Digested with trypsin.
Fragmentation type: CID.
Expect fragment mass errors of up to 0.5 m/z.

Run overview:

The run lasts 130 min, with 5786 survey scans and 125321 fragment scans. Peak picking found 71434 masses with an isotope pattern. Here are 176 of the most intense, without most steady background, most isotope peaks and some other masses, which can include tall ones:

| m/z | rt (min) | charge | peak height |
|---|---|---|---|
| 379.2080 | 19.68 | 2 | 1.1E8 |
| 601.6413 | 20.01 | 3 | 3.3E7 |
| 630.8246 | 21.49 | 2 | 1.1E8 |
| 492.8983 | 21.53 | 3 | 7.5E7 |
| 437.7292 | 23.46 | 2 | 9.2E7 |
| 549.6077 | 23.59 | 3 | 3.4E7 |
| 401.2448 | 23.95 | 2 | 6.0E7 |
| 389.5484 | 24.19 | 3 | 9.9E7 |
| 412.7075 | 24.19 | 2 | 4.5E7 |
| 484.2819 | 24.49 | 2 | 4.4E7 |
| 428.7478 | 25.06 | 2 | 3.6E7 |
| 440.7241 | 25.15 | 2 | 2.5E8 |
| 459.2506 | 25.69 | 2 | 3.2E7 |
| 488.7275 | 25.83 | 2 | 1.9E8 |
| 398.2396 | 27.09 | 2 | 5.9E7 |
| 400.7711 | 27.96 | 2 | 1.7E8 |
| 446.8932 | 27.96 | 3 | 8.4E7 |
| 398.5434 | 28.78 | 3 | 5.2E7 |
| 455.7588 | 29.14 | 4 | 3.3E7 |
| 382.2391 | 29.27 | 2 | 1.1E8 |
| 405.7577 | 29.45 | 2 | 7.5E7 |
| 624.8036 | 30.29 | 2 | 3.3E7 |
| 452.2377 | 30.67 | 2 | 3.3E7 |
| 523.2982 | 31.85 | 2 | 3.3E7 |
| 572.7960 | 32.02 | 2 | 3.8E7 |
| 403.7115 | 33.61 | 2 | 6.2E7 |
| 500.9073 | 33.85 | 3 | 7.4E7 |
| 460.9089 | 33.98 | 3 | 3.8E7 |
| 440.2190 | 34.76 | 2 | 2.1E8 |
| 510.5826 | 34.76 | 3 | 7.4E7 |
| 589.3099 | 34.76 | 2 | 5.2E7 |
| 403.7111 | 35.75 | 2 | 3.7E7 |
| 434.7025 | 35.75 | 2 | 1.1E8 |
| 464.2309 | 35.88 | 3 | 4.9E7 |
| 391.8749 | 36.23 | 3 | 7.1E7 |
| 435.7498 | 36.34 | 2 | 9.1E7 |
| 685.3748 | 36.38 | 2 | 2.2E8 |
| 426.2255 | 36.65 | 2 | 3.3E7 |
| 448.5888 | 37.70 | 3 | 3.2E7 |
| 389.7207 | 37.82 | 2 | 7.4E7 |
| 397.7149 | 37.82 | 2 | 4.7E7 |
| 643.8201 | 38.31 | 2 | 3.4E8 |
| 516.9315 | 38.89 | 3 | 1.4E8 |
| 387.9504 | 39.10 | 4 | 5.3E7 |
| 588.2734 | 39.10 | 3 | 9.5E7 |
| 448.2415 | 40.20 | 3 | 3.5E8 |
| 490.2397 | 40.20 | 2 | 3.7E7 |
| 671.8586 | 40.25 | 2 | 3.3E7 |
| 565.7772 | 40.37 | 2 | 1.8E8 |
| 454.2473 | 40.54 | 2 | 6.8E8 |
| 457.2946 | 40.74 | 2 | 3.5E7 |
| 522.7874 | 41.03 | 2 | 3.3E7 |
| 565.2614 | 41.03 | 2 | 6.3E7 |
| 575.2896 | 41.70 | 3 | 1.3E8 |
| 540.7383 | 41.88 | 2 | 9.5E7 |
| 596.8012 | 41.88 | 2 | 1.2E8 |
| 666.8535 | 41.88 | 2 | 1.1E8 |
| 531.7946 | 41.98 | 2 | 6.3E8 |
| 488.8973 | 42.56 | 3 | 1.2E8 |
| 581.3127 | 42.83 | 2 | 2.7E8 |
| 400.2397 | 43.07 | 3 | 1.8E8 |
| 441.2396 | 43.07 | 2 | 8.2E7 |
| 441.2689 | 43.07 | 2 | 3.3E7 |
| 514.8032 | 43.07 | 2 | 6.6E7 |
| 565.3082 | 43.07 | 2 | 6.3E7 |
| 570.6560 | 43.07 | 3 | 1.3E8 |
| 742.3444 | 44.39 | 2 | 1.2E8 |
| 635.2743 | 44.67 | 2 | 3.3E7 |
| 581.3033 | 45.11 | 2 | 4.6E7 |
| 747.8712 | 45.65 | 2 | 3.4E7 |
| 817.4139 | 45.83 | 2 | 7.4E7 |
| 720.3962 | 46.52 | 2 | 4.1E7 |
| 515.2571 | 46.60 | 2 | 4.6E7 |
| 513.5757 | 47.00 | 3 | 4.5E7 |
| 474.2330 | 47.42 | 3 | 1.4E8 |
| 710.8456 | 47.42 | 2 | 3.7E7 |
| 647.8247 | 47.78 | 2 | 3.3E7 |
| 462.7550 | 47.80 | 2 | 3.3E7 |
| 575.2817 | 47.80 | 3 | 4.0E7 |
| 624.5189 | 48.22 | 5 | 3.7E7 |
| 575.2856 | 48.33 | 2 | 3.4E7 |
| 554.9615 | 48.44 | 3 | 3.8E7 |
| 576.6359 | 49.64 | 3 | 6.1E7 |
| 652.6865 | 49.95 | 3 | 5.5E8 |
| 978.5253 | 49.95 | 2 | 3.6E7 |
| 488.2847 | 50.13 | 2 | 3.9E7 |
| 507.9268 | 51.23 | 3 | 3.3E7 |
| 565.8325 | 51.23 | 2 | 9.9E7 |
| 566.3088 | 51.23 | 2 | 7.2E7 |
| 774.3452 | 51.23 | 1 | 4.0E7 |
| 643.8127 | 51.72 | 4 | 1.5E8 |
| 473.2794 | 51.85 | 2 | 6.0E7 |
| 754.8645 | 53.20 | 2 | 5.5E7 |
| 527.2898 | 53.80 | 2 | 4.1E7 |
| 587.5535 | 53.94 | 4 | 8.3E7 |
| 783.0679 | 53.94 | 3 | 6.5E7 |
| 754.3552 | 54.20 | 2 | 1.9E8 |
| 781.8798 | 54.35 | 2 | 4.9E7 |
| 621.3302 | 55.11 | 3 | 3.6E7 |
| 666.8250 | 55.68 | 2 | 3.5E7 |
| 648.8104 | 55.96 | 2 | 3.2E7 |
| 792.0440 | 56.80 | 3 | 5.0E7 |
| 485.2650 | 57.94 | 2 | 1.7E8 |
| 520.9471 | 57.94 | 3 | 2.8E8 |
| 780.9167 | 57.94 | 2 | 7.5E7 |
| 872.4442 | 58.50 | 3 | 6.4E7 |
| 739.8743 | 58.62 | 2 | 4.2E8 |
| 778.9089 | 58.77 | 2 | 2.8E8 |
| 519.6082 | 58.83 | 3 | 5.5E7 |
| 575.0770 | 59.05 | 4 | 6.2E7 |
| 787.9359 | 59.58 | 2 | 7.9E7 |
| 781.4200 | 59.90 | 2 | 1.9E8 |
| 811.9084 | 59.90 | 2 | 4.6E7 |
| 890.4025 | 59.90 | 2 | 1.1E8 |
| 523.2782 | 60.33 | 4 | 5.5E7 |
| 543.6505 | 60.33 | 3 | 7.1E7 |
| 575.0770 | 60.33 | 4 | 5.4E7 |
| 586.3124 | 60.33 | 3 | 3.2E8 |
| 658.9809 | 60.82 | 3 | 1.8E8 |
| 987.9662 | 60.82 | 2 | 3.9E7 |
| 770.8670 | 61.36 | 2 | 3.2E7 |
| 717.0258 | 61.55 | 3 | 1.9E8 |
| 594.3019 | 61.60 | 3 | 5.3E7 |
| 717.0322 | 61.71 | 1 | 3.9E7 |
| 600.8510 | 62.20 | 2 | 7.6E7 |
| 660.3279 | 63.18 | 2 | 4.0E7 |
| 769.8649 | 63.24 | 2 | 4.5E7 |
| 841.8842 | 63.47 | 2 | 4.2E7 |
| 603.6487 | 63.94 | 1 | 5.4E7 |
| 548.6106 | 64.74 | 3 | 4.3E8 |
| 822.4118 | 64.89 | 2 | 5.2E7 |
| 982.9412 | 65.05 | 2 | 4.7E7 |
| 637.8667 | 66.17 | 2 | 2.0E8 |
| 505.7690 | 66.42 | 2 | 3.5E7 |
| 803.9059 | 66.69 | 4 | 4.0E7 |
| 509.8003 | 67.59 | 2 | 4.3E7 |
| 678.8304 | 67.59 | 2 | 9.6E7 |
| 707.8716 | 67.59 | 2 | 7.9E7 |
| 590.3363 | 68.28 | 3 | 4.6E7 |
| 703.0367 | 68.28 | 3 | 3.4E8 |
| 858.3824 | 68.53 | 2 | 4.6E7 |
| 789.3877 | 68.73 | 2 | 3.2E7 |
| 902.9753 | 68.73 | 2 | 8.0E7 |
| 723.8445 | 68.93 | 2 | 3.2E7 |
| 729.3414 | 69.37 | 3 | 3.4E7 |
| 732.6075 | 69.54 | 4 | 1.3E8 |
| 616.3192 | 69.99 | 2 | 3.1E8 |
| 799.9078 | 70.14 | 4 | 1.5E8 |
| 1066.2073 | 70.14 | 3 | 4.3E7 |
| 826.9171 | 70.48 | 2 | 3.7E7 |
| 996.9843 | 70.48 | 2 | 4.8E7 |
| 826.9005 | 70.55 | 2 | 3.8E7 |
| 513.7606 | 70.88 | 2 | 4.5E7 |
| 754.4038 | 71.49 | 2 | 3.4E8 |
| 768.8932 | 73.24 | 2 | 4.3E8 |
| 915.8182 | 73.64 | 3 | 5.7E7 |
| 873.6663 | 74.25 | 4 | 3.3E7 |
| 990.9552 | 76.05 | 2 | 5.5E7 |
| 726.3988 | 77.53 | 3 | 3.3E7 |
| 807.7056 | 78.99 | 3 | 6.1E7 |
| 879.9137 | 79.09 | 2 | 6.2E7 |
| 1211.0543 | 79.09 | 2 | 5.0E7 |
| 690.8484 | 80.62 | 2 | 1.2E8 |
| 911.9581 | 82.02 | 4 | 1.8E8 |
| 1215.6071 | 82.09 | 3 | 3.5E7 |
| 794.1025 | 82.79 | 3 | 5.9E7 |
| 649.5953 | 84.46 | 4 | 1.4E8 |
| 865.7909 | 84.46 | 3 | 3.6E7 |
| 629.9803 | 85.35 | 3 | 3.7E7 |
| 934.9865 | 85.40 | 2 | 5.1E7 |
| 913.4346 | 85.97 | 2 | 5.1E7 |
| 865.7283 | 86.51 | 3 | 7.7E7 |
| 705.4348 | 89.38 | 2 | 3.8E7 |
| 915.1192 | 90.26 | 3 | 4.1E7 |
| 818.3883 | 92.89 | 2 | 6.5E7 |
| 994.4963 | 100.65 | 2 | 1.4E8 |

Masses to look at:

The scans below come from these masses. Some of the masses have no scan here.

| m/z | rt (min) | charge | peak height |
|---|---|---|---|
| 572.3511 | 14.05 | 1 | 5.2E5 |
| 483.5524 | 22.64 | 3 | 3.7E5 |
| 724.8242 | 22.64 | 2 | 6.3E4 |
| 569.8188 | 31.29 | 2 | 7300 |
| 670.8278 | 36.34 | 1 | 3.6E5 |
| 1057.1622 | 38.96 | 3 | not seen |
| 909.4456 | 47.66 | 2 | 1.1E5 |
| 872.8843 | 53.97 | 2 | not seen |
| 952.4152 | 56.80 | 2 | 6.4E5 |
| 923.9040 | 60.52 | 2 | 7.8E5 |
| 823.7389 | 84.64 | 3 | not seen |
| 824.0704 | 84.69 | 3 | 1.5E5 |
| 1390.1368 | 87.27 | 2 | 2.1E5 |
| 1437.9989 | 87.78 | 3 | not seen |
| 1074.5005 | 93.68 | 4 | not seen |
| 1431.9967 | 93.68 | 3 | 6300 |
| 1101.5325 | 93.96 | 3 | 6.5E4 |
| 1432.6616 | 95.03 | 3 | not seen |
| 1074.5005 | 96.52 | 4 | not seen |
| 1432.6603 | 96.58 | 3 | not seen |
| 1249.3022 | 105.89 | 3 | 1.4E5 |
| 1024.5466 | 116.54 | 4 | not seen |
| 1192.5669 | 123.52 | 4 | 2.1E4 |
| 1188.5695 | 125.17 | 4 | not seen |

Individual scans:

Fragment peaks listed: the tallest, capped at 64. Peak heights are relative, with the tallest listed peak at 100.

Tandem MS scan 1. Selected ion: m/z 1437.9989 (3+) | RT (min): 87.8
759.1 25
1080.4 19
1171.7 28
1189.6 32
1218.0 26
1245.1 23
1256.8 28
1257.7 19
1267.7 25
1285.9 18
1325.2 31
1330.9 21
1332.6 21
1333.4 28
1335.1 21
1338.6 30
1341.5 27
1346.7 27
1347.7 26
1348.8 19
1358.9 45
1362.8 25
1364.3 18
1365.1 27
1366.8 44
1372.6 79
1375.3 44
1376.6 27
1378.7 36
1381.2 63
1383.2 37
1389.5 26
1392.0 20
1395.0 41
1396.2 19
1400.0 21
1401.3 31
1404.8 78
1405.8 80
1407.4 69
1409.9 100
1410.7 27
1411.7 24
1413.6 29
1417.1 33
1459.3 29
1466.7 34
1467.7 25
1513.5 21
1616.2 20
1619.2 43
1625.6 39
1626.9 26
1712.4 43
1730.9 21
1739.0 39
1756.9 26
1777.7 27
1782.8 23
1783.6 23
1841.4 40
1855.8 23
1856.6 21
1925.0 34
Match: not identified

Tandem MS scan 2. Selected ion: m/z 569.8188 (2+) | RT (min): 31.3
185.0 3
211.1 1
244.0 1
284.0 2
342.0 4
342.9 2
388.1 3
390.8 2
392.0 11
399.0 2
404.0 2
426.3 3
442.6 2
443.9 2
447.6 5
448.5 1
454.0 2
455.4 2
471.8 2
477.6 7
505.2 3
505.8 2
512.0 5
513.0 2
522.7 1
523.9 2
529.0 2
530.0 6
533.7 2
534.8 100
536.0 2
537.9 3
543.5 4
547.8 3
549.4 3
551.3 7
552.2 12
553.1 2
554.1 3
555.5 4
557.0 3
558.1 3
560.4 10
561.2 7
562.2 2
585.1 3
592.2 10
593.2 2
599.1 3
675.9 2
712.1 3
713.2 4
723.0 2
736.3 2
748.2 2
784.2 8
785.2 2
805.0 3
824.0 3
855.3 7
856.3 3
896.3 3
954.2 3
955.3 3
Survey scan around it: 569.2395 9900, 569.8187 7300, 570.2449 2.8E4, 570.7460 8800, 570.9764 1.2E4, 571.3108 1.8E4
Match: no confident match

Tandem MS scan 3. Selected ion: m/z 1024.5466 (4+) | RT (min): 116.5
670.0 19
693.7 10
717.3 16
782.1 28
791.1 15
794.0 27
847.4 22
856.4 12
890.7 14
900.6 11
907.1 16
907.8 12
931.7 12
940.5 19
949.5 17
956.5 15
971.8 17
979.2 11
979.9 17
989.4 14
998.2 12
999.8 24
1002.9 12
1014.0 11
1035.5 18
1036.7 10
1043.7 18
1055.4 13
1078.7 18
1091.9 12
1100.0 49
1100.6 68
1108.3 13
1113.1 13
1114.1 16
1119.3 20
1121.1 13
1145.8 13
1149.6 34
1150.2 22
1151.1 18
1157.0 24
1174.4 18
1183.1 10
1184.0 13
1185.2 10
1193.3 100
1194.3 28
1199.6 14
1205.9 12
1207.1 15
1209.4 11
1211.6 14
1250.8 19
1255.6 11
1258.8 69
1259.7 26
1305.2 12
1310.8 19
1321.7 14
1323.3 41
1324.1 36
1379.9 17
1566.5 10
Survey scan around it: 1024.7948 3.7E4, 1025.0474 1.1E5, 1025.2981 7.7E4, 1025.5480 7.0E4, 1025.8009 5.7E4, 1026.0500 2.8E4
Match: [Gln->pyro-Glu]-QFAPIHAEAPEFIEM[Oxidation]SVEQEILVTGIKVVDLLAPYAK 0.90
Annotated peaks: 1193.3 y22++ | 1100.6 y20++ | 1149.6 y21++ | 1035.5 y19++ | 1174.4 b11 | 971.8 y18++ | 1321.7 b12 | 989.4 y9

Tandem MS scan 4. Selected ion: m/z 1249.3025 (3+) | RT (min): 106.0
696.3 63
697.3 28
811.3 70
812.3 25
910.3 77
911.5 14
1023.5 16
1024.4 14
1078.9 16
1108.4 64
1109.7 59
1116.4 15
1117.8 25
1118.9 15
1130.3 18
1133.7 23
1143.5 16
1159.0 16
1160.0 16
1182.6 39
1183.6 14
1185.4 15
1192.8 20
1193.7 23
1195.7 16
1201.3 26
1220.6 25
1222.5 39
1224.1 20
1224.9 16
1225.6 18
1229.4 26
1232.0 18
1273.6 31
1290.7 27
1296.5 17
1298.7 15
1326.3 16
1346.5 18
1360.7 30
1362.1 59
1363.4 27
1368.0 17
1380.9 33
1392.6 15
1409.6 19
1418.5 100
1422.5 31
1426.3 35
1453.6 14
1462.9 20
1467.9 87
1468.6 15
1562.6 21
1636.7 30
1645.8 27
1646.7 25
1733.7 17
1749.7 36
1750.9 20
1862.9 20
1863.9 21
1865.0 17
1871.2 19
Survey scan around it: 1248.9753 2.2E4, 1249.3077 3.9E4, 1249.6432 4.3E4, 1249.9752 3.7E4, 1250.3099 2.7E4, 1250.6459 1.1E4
Match: VELLPALTDNYMYLIIDEDTQEAAIVDPVQPQK isolated at M+1 0.90
Annotated peaks: 1418.5 b25++ | 1467.9 b26++ | 910.3 y8 | 811.3 y7 | 696.3 y6 | 1362.1 b24++ | 1749.7 b15 | 1422.5 y13 | 1636.7 b14 | 1360.7 b12 | 697.3 y6 isotope | 1645.8 y29++ | 1290.7 b22++ | 1229.4 b11 | 812.3 y7 isotope | 1863.9 b16 isotope | 1192.8 y21++ | 1862.9 b16 | 1023.5 y9 | 1326.3 b23++ | 911.5 y8 isotope

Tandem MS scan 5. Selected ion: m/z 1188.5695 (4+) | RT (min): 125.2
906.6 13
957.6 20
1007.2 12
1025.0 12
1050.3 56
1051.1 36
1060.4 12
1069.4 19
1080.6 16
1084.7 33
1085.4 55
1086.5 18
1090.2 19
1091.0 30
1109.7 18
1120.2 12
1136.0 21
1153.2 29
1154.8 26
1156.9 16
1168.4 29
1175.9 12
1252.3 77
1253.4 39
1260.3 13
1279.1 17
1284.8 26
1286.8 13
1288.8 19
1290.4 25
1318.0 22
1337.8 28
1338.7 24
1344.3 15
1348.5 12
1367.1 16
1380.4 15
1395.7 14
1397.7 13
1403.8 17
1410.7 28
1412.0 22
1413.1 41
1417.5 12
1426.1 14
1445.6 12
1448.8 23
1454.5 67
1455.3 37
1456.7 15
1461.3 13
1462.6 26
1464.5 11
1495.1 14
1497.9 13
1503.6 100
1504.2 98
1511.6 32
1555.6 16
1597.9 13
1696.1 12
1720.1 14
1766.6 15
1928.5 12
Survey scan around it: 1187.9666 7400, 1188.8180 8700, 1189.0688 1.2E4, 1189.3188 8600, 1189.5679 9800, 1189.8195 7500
Match: KEGIDWEFIDFGMDLAAC[Carbamidomethyl]IELIEKPMGIFSILEEEC[Carbamidomethyl]MFPK 0.75; alternatively none of these 0.25
Annotated peaks: 1503.6 b38+++ | 1454.5 b37+++ | 1050.3 b18++ | 1413.1 b24++ | 1153.2 b30+++ | 1069.4 y8 | 1403.8 b24-H2O++ or y35+++ | 1555.6 b27++ | 1461.3 b25++ | 1348.5 b23++

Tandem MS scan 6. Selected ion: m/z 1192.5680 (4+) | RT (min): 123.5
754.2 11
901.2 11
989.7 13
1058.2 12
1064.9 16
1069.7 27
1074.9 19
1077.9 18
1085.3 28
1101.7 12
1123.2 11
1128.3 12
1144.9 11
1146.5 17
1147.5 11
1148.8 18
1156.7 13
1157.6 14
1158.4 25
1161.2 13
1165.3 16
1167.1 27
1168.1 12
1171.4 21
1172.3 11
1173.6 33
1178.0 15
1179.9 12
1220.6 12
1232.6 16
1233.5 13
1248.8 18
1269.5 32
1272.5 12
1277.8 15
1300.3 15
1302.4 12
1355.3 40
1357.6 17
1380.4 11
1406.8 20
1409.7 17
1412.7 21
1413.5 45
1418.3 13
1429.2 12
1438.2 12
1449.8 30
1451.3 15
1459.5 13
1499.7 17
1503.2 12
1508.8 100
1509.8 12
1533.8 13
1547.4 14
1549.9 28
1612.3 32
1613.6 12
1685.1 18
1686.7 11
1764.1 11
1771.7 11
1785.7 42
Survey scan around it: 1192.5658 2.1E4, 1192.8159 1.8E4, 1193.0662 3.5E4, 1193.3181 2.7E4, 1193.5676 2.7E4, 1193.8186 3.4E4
Match: KEGIDWEFIDFGMDLAAC[Carbamidomethyl]IELIEKPMGIFSILEEEC[Carbamidomethyl]M[Oxidation]FPK 0.75; alternatively KEGIDWEFIDFGMDLAAC[Carbamidomethyl]IELIEKPM[Oxidation]GIFSILEEEC[Carbamidomethyl]MFPK 0.10; alternatively none of these 0.15
Annotated peaks (first sequence): 1508.8 b38+++ | 1785.7 b31++ | 1269.5 y21-H2O++ | 1085.3 y8 | 1171.4 b20++ | 1412.7 b24++ | 1357.6 b35+++ | 1157.6 y19++

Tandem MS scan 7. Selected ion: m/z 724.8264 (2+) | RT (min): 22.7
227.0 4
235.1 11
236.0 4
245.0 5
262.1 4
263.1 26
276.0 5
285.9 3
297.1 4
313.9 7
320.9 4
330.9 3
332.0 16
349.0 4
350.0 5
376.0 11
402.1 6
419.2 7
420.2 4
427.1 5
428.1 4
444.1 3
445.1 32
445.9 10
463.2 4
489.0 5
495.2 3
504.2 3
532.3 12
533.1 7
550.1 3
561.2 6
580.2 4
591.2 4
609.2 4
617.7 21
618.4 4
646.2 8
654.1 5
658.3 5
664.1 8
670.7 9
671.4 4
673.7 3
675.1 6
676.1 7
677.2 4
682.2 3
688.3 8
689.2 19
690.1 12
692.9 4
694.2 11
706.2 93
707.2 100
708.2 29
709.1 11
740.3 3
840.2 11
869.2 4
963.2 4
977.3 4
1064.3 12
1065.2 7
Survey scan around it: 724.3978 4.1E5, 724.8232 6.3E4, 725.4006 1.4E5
Match: VDAVSHMESSGSSR 0.99
Annotated peaks: 617.7 y12++ | 332.0 y3-NH3 | 1064.3 y10 | 840.2 y8 | 1065.2 y10 isotope | 245.0 y2-NH3 | 977.3 y9 | 349.0 y3 | 869.2 b8 | 591.2 b6-H2O | 580.2 y6 | 609.2 b6 | 262.1 y2 | 740.3 b7 | 444.1 a5 | 285.9 b3

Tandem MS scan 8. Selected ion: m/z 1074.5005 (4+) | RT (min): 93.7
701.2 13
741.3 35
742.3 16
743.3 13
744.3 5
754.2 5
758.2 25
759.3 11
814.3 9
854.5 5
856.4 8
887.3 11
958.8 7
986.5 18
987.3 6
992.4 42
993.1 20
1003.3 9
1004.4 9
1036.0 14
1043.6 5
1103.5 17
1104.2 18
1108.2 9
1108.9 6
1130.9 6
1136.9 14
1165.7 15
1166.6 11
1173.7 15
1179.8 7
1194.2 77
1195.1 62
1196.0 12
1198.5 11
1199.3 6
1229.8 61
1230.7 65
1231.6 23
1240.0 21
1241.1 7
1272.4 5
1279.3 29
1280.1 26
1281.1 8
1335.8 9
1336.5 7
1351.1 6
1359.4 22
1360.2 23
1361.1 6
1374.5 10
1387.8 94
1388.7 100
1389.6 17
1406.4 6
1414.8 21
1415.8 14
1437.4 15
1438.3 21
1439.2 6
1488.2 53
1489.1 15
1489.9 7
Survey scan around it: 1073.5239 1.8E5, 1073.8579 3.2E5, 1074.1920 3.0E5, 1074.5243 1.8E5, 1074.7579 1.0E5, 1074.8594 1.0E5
Match: EMQENDASMQNVVFDYLHATAFQGTPLAQAVEGPSENVR isolated at M+1 0.35; alternatively none of these 0.65
Annotated peaks: 758.2 y7 | 1414.8 b25++ | 986.5 y9 | 701.2 y6 | 887.3 y8 or b8-H2O | 759.3 y7 isotope | 1335.8 b23++ | 1336.5 y25++ | 987.3 y9 isotope

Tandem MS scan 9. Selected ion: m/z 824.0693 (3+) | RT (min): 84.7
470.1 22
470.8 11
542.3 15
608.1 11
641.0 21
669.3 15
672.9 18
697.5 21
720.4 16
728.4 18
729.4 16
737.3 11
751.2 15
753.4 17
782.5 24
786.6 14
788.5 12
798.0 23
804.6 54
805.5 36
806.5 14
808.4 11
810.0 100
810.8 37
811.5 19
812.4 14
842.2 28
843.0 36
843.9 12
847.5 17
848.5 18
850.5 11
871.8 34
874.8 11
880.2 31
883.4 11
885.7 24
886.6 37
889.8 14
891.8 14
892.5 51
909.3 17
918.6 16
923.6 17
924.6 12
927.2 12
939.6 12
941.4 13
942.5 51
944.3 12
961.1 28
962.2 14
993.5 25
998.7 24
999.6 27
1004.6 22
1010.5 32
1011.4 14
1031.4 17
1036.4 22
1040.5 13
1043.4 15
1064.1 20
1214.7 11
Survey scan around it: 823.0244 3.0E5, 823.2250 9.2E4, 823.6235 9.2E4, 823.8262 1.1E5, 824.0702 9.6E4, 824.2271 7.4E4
Match: ETIEDVEEMLNNLPGVTSVHSR isolated at M+1 0.25; alternatively ETIEDVEEMLNN[Deamidated]LPGVTSVHSR 0.05; alternatively ETIEDVEEMLN[Deamidated]NLPGVTSVHSR 0.05; alternatively none of these 0.65
Annotated peaks (first sequence): 843.0 b15++ | 697.5 y13++ | 641.0 y12++ | 669.3 b6-H2O or y6-NH3 | 941.4 y17++ | 939.6 y9

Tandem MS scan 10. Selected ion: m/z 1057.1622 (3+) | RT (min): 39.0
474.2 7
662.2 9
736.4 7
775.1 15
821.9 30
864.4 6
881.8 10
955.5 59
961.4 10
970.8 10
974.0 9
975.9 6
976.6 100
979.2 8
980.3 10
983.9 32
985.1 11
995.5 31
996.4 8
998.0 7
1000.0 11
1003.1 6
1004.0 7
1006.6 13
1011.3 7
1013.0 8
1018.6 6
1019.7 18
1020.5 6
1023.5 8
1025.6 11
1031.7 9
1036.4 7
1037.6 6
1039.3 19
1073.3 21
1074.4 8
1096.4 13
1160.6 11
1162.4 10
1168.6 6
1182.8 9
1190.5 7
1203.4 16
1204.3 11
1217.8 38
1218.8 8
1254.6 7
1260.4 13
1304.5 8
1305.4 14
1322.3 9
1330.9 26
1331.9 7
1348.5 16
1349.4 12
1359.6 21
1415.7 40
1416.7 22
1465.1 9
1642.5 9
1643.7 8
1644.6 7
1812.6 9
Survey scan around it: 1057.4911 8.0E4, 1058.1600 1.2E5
Match: none found

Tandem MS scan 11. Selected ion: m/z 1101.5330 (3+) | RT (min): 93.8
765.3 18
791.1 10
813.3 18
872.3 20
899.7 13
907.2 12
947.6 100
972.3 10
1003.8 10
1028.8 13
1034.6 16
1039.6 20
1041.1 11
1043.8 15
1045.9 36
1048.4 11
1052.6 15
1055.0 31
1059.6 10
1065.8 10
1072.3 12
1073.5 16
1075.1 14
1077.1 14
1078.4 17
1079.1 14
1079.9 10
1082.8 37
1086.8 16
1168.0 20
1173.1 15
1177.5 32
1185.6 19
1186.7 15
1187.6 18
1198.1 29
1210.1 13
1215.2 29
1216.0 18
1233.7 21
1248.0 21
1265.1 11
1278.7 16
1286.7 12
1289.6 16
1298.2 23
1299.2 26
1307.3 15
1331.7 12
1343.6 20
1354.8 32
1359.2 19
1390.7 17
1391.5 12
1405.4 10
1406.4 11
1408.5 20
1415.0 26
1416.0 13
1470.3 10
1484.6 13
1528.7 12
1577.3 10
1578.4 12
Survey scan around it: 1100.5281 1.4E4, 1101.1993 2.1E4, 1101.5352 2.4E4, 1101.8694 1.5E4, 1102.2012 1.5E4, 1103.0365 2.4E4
Match: SLYDDIEAGETTLPGDAIHTMIENLQPETK isolated at M+1 0.80; alternatively none of these 0.20
Annotated peaks: 947.6 y17++ | 1354.8 y25++ | 1198.1 y22++ | 1298.2 y24++ | 1233.7 y23++ | 1185.6 y10-NH3 | 1390.7 b13-H2O | 1186.7 y10-NH3 isotope | 1286.7 y11-NH3 | 1391.5 b13-H2O isotope | 1578.4 b29++

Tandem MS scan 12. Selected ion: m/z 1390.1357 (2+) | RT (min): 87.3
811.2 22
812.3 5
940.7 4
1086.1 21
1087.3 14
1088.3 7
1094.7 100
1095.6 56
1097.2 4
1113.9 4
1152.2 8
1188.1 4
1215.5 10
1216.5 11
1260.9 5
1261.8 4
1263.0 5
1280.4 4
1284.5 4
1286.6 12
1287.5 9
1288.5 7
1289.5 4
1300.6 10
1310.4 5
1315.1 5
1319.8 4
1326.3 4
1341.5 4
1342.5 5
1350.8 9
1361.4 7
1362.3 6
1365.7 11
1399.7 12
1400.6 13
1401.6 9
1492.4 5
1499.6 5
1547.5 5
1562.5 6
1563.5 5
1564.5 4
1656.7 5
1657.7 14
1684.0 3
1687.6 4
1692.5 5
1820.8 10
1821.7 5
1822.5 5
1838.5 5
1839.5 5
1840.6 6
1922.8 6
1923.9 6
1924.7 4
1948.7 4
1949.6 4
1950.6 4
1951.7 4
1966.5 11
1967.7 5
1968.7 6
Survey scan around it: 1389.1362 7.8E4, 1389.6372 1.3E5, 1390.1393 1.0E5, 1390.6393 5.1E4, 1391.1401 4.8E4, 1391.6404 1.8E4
Match: CCAEANPPACYGTVLAEFQPLVEEPK 0.90
Annotated peaks: 1094.7 y20++ | 811.2 y7 | 1400.6 y12 isotope | 1399.7 y12 | 1286.6 y11 | 1215.5 y10 | 1287.5 y11 isotope | 1152.2 a12 | 1923.9 y17 isotope | 1922.8 y17 | 1547.5 b16-NH3 | 1656.7 y15 | 812.3 y7 isotope

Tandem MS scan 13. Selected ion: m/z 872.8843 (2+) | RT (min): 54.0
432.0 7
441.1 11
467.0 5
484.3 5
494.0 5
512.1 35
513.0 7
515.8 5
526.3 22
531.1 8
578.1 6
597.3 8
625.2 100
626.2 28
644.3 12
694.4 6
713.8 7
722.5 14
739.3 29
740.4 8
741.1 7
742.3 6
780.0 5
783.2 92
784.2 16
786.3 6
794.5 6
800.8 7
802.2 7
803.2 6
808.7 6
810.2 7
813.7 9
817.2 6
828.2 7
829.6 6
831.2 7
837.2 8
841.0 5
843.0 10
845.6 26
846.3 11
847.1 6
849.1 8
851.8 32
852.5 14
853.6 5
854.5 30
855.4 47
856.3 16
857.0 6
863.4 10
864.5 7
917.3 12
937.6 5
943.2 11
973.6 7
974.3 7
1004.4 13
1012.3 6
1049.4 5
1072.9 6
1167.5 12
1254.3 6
Match: ADN[Deamidated]FEYSDPVDGSISK 0.85; alternatively none of these 0.15
Annotated peaks: 722.5 y13++ | 1004.4 y10 | 917.3 y9 | 1167.5 y11 | 943.2 b8 | 802.2 y8 | 432.0 b4-NH3 | 810.2 b7-H2O | 828.2 b7 | 578.1 b5 | 1254.3 b11 | 1012.3 a9 | 780.0 y14++

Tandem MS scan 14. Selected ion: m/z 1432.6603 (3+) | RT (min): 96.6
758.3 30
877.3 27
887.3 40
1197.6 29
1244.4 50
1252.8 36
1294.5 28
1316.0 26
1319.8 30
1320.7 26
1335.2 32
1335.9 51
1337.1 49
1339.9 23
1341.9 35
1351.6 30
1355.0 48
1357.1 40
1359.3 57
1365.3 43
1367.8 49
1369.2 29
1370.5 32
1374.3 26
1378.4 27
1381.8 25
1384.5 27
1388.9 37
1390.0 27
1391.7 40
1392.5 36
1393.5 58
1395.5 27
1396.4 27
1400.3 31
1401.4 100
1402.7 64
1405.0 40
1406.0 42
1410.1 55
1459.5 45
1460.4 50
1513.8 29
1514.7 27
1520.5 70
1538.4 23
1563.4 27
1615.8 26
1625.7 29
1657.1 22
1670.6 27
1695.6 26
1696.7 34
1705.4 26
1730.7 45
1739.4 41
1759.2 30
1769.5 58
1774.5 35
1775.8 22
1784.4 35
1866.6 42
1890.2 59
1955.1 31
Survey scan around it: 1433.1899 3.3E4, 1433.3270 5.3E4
Match: EMQENDASMQNVVFDYLHATAFQGTPLAQ[Deamidated]AVEGPSENVR isolated at M+1 0.70; alternatively EMQEN[Deamidated]DASMQNVVFDYLHATAFQGTPLAQ[Deamidated]AVEGPSENVR 0.05; alternatively none of these 0.25
Annotated peaks (first sequence): 1890.2 b35++ | 1769.5 b32++ | 1410.1 y26++ | 1335.9 b23++ | 1739.4 y32++ | 887.3 y8 | 1370.5 y13 | 758.3 y7 | 1625.7 y16 | 1197.6 y23++ | 877.3 a8 or y17++ | 1695.6 y31++ or b31-H2O++

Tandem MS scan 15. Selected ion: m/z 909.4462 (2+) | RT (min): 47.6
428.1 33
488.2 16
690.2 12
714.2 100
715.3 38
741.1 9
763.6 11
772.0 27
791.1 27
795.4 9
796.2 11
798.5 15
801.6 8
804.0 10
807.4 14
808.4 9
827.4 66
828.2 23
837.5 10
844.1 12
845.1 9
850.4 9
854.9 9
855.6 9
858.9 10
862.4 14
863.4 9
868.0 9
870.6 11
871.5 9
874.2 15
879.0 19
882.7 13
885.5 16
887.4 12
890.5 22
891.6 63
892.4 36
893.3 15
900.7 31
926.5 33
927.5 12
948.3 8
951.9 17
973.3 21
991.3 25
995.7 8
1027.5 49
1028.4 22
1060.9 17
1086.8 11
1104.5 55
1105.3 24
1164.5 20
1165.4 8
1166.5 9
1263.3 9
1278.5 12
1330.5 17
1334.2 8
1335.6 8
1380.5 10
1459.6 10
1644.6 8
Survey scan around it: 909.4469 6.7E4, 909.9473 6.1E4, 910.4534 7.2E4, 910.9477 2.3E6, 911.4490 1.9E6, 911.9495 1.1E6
Match: TCAYTNHTVLPEALER 0.99
Annotated peaks: 714.2 y6 | 827.4 y7 | 1104.5 b10 | 1027.5 y9 | 715.3 y6 isotope | 892.4 b8 | 926.5 y8 | 900.7 precursor-H2O++ | 791.1 b7 | 772.0 y13++ | 991.3 b9 | 1105.3 b10 isotope | 828.2 y7 isotope | 1028.4 y9 isotope | 973.3 b9-H2O | 1164.5 y10 | 1330.5 b12 | 488.2 y4 | 893.3 b8 isotope | 874.2 b8-H2O | 807.4 y14++ | 927.5 y8 isotope | 1278.5 y11 | 858.9 y15++ | 1165.4 y10 isotope

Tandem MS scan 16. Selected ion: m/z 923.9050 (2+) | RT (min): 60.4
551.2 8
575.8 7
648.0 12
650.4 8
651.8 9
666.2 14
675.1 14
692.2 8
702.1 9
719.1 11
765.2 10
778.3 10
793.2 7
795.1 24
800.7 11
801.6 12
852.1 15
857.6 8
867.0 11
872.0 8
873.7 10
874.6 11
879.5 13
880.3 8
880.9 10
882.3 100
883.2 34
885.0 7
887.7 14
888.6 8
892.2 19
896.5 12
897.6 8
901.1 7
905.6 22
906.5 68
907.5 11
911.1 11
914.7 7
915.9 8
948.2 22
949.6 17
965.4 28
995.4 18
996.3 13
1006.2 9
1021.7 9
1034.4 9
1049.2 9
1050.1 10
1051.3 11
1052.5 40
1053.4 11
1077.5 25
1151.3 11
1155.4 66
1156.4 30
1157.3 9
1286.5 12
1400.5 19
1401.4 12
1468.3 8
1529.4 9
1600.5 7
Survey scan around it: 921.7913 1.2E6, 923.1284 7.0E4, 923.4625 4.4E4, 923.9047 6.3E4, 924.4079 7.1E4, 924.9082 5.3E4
Match: VFAENMCGLSEDATMTK 0.99
Annotated peaks: 882.3 y8 | 1155.4 y11 | 1052.5 y10 | 883.2 y8 isotope | 1156.4 y11 isotope | 965.4 b9 | 795.1 b7 or y7 | 948.2 b9-NH3 | 1400.5 y13 | 995.4 y9 | 852.1 b8 | 675.1 b6-NH3 | 666.2 y6 | 996.3 y9 isotope | 1286.5 y12 | 1401.4 y13 isotope | 800.7 y15++ | 1053.4 y10 isotope | 765.2 y14++ | 778.3 b7-NH3 or y7-NH3 | 1034.4 b10-H2O or y10-H2O | 1529.4 y14 | 692.2 b6 | 551.2 y5 | 1600.5 y15 | 914.7 precursor-H2O++

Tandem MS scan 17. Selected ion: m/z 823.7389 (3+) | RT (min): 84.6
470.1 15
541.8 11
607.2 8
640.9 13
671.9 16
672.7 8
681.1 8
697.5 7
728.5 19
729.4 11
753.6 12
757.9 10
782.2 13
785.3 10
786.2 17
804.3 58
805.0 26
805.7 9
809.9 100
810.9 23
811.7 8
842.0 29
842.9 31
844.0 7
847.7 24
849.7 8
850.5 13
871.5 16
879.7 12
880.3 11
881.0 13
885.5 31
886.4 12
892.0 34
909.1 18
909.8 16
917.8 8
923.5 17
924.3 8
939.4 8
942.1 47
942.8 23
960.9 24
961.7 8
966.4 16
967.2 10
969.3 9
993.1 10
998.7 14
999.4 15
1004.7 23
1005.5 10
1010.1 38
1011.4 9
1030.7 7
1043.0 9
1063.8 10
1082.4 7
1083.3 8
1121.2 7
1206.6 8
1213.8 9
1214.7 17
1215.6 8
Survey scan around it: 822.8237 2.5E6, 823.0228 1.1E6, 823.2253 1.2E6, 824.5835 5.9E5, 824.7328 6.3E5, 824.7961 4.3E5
Match: ETIEDVEEMLNNLPGVTSVHSR 0.90
Annotated peaks: 892.0 y16++ | 842.9 b15++ | 640.9 y12++ | 785.3 y7 | 1063.8 y19++ | 939.4 y9 | 697.5 y13++

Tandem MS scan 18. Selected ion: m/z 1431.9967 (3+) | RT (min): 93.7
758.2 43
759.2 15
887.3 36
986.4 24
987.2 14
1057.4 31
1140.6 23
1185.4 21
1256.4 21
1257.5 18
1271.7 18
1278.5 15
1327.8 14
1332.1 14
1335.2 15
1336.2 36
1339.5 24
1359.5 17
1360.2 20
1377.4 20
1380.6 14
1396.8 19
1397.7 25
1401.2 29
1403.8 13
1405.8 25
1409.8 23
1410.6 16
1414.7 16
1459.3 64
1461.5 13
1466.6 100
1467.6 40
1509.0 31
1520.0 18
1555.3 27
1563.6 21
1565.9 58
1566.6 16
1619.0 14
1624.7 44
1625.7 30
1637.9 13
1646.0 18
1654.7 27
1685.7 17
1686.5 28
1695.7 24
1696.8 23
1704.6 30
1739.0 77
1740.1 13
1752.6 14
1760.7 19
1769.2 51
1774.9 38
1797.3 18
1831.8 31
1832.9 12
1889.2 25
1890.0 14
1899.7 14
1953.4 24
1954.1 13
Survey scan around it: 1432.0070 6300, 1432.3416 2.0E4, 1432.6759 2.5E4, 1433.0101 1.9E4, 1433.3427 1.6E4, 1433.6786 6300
Match: EMQENDASMQNVVFDYLHATAFQGTPLAQAVEGPSENVR 0.99
Annotated peaks: 1466.6 y14 | 1739.0 y32++ | 1459.3 y27++ | 1565.9 y29++ | 1769.2 b32++ | 1624.7 y16 | 758.2 y7 | 1467.6 y14 isotope | 1774.9 y33++ | 1336.2 y25++ | 887.3 y8 | 1831.8 y34++ | 1057.4 y10 | 1509.0 y28++ | 1704.6 b31++ | 1625.7 y16 isotope | 1555.3 b28++ | 1654.7 b30++ | 1889.2 b35++ or y35++ | 986.4 y9 | 1953.4 y36++ | 1409.8 y26++ | 1140.6 y22++ | 1256.4 y12 | 1185.4 y11 | 1377.4 b12 | 1257.5 y12 isotope | 1797.3 b33++ | 1271.7 b22++ | 1520.0 b27++ | 1359.5 b12-H2O | 1414.7 b25++ | 1278.5 y24++ or b11 | 759.2 y7 isotope | 1619.0 b29++ | 1899.7 y18 | 1752.6 y17 | 1954.1 b36++

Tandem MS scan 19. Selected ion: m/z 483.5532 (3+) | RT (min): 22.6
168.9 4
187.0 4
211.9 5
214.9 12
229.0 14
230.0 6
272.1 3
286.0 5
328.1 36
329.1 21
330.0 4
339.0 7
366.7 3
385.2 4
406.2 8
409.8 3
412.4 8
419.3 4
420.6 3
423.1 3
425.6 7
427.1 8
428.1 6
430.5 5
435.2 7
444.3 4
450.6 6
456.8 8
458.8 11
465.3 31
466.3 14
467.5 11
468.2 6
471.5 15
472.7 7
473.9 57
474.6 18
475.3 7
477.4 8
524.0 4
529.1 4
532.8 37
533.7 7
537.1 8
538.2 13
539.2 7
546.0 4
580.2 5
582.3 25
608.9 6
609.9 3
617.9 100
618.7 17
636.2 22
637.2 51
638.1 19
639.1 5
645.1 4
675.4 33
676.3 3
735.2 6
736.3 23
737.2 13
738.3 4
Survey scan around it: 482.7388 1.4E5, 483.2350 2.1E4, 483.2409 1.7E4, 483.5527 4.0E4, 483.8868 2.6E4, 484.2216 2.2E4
Same neutral mass as scan 7, at another charge and at about the same time. Recurring here: scan 7's b3, y6 and y12++.
Match: VDAVSHMESSGSSR 0.99
Annotated peaks: 617.9 y12++ | 532.8 y10++ | 675.4 y13++ | 582.3 y11++ | 214.9 b2 | 406.2 y4 | 475.3 y5-H2O | 286.0 b3 | 580.2 y6 | 385.2 b4

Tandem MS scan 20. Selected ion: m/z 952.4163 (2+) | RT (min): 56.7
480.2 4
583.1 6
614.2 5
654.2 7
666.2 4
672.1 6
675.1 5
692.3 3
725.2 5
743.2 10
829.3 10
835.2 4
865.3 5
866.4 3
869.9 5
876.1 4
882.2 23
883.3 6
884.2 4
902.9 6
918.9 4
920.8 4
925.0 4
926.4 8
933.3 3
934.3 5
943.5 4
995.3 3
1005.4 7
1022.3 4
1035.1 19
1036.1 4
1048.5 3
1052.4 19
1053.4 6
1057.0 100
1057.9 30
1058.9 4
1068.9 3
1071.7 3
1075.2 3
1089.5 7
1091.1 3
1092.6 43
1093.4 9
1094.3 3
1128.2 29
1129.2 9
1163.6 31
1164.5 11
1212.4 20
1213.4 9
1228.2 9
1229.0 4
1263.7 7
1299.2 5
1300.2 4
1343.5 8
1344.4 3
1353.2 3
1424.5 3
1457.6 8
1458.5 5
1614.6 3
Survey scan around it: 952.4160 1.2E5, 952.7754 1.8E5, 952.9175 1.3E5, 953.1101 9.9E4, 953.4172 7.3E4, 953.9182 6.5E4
Relative to scan 16, the neutral mass is about 57.02 Da heavier. Recurring here: that scan's b6, y6, y8, y9 and y10. Shifted by that mass, divided by the ion's charge: that scan's b9 to 1022.3, y11 to 1212.4, y12 to 1343.5, y13 to 1457.6, y15++ to 829.3.
Match: VFAENMC[Carbamidomethyl]GLSEDATMTK 0.99
Annotated peaks: 882.2 y8 | 1212.4 y11 | 1052.4 y10 | 829.3 y15++ | 1213.4 y11 isotope | 1457.6 y13 | 1343.5 y12 | 1005.4 b9-NH3 | 883.3 y8 isotope | 902.9 y16++ | 1053.4 y10 isotope | 1458.5 y13 isotope | 675.1 b6-NH3 | 865.3 y8-NH3 | 666.2 y6 | 943.5 precursor-H2O++ | 1022.3 b9 | 835.2 b7-NH3 | 480.2 y4 | 995.3 y9 | 1424.5 b13 | 1344.4 y12 isotope | 692.3 b6 | 866.4 y8-NH3 isotope

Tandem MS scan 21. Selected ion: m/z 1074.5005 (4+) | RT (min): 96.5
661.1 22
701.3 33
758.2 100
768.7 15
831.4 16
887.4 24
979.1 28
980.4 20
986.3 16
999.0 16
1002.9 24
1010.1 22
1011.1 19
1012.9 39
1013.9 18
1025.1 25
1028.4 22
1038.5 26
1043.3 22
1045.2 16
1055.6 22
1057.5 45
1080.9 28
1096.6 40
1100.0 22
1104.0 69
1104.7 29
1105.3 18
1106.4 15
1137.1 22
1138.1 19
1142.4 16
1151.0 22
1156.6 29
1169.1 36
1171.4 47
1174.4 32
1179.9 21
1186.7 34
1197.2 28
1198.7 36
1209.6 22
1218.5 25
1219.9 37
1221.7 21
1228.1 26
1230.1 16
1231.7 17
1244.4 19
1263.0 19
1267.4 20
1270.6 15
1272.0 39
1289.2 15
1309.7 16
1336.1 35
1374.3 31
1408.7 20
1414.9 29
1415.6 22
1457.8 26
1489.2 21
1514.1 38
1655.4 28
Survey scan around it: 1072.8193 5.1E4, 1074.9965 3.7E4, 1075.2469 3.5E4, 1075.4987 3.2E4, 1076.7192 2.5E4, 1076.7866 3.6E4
Match: EMQENDASMQNVVFDYLHATAFQGTPLAQAVEGPSENVR isolated at M+1 0.25; alternatively EMQENDASMQN[Deamidated]VVFDYLHATAFQGTPLAQAVEGPSENVR 0.20; alternatively EMQEN[Deamidated]DASMQNVVFDYLHATAFQGTPLAQAVEGPSENVR 0.15; alternatively EMQ[Deamidated]ENDASMQNVVFDYLHATAFQGTPLAQAVEGPSENVR 0.10; alternatively none of these 0.30
Annotated peaks (first sequence): 758.2 y7 | 1057.5 y10 | 1272.0 b22++ | 1336.1 y25++ or b23++ | 701.3 y6 | 1414.9 b25++ | 1197.2 y23++ | 887.4 y8 | 1221.7 y34+++ | 986.3 y9

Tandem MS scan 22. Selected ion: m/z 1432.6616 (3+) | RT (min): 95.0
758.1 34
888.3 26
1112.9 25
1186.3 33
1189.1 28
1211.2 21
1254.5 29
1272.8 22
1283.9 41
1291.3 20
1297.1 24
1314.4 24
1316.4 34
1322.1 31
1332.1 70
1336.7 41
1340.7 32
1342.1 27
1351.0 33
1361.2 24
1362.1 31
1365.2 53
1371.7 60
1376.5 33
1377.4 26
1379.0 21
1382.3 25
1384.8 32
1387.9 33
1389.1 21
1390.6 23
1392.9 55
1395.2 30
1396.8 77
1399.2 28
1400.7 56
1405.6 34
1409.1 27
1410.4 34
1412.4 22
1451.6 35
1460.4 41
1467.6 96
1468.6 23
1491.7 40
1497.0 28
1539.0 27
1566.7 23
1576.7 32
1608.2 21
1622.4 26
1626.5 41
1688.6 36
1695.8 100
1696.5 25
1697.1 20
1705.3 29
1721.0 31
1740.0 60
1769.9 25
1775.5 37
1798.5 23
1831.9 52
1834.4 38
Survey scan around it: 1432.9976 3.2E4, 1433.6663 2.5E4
Match: EMQENDASMQNVVFDYLHATAFQ[Deamidated]GTPLAQ[Deamidated]AVEGPSENVR 0.30; alternatively EMQENDASMQNVVFDYLHATAFQGTPLAQ[Deamidated]AVEGPSENVR isolated at M+1 0.05; alternatively none of these 0.65
Annotated peaks (first sequence): 1467.6 y14 | 1740.0 y32++ | 1460.4 y27++ | 1775.5 y33++ | 1705.3 b31++ | 1189.1 b21-H2O++ or y23-H2O++ | 888.3 b8-NH3 | 1696.5 y31++ or b31-H2O++ | 1769.9 b32++ | 1566.7 y29++ | 1468.6 y14 isotope | 1798.5 b33++

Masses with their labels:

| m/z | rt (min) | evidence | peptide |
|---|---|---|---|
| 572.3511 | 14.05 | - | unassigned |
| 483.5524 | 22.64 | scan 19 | VDAVSHMESSGSSR |
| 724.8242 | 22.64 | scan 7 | VDAVSHMESSGSSR |
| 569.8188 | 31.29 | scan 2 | unassigned |
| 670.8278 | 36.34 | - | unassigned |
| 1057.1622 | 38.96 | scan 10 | unassigned |
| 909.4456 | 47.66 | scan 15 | TCAYTNHTVLPEALER |
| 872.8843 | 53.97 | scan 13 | ADN[Deamidated]FEYSDPVDGSISK |
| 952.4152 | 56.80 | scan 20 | VFAENMC[Carbamidomethyl]GLSEDATMTK |
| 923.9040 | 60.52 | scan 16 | VFAENMCGLSEDATMTK |
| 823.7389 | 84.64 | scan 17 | ETIEDVEEMLNNLPGVTSVHSR |
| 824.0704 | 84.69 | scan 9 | ETIEDVEEMLNNLPGVTSVHSR isolated at M+1 (only a guess) |
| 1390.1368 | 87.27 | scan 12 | CCAEANPPACYGTVLAEFQPLVEEPK |
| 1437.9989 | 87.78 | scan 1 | unassigned |
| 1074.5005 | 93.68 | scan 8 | EMQENDASMQNVVFDYLHATAFQGTPLAQAVEGPSENVR isolated at M+1 (only a guess) |
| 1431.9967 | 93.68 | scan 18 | EMQENDASMQNVVFDYLHATAFQGTPLAQAVEGPSENVR |
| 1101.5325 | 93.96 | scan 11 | SLYDDIEAGETTLPGDAIHTMIENLQPETK isolated at M+1 (uncertain) |
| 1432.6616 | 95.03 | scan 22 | EMQENDASMQNVVFDYLHATAFQ[Deamidated]GTPLAQ[Deamidated]AVEGPSENVR (only a guess) |
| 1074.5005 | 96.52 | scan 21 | EMQENDASMQNVVFDYLHATAFQGTPLAQAVEGPSENVR isolated at M+1 (only a guess) |
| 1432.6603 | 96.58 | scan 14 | EMQENDASMQNVVFDYLHATAFQGTPLAQ[Deamidated]AVEGPSENVR isolated at M+1 (uncertain) |
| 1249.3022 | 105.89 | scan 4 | VELLPALTDNYMYLIIDEDTQEAAIVDPVQPQK isolated at M+1 |
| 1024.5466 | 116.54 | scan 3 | [Gln->pyro-Glu]-QFAPIHAEAPEFIEM[Oxidation]SVEQEILVTGIKVVDLLAPYAK |
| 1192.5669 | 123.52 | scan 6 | KEGIDWEFIDFGMDLAAC[Carbamidomethyl]IELIEKPMGIFSILEEEC[Carbamidomethyl]M[Oxidation]FPK (site uncertain) |
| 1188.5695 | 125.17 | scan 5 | KEGIDWEFIDFGMDLAAC[Carbamidomethyl]IELIEKPMGIFSILEEEC[Carbamidomethyl]MFPK (uncertain) |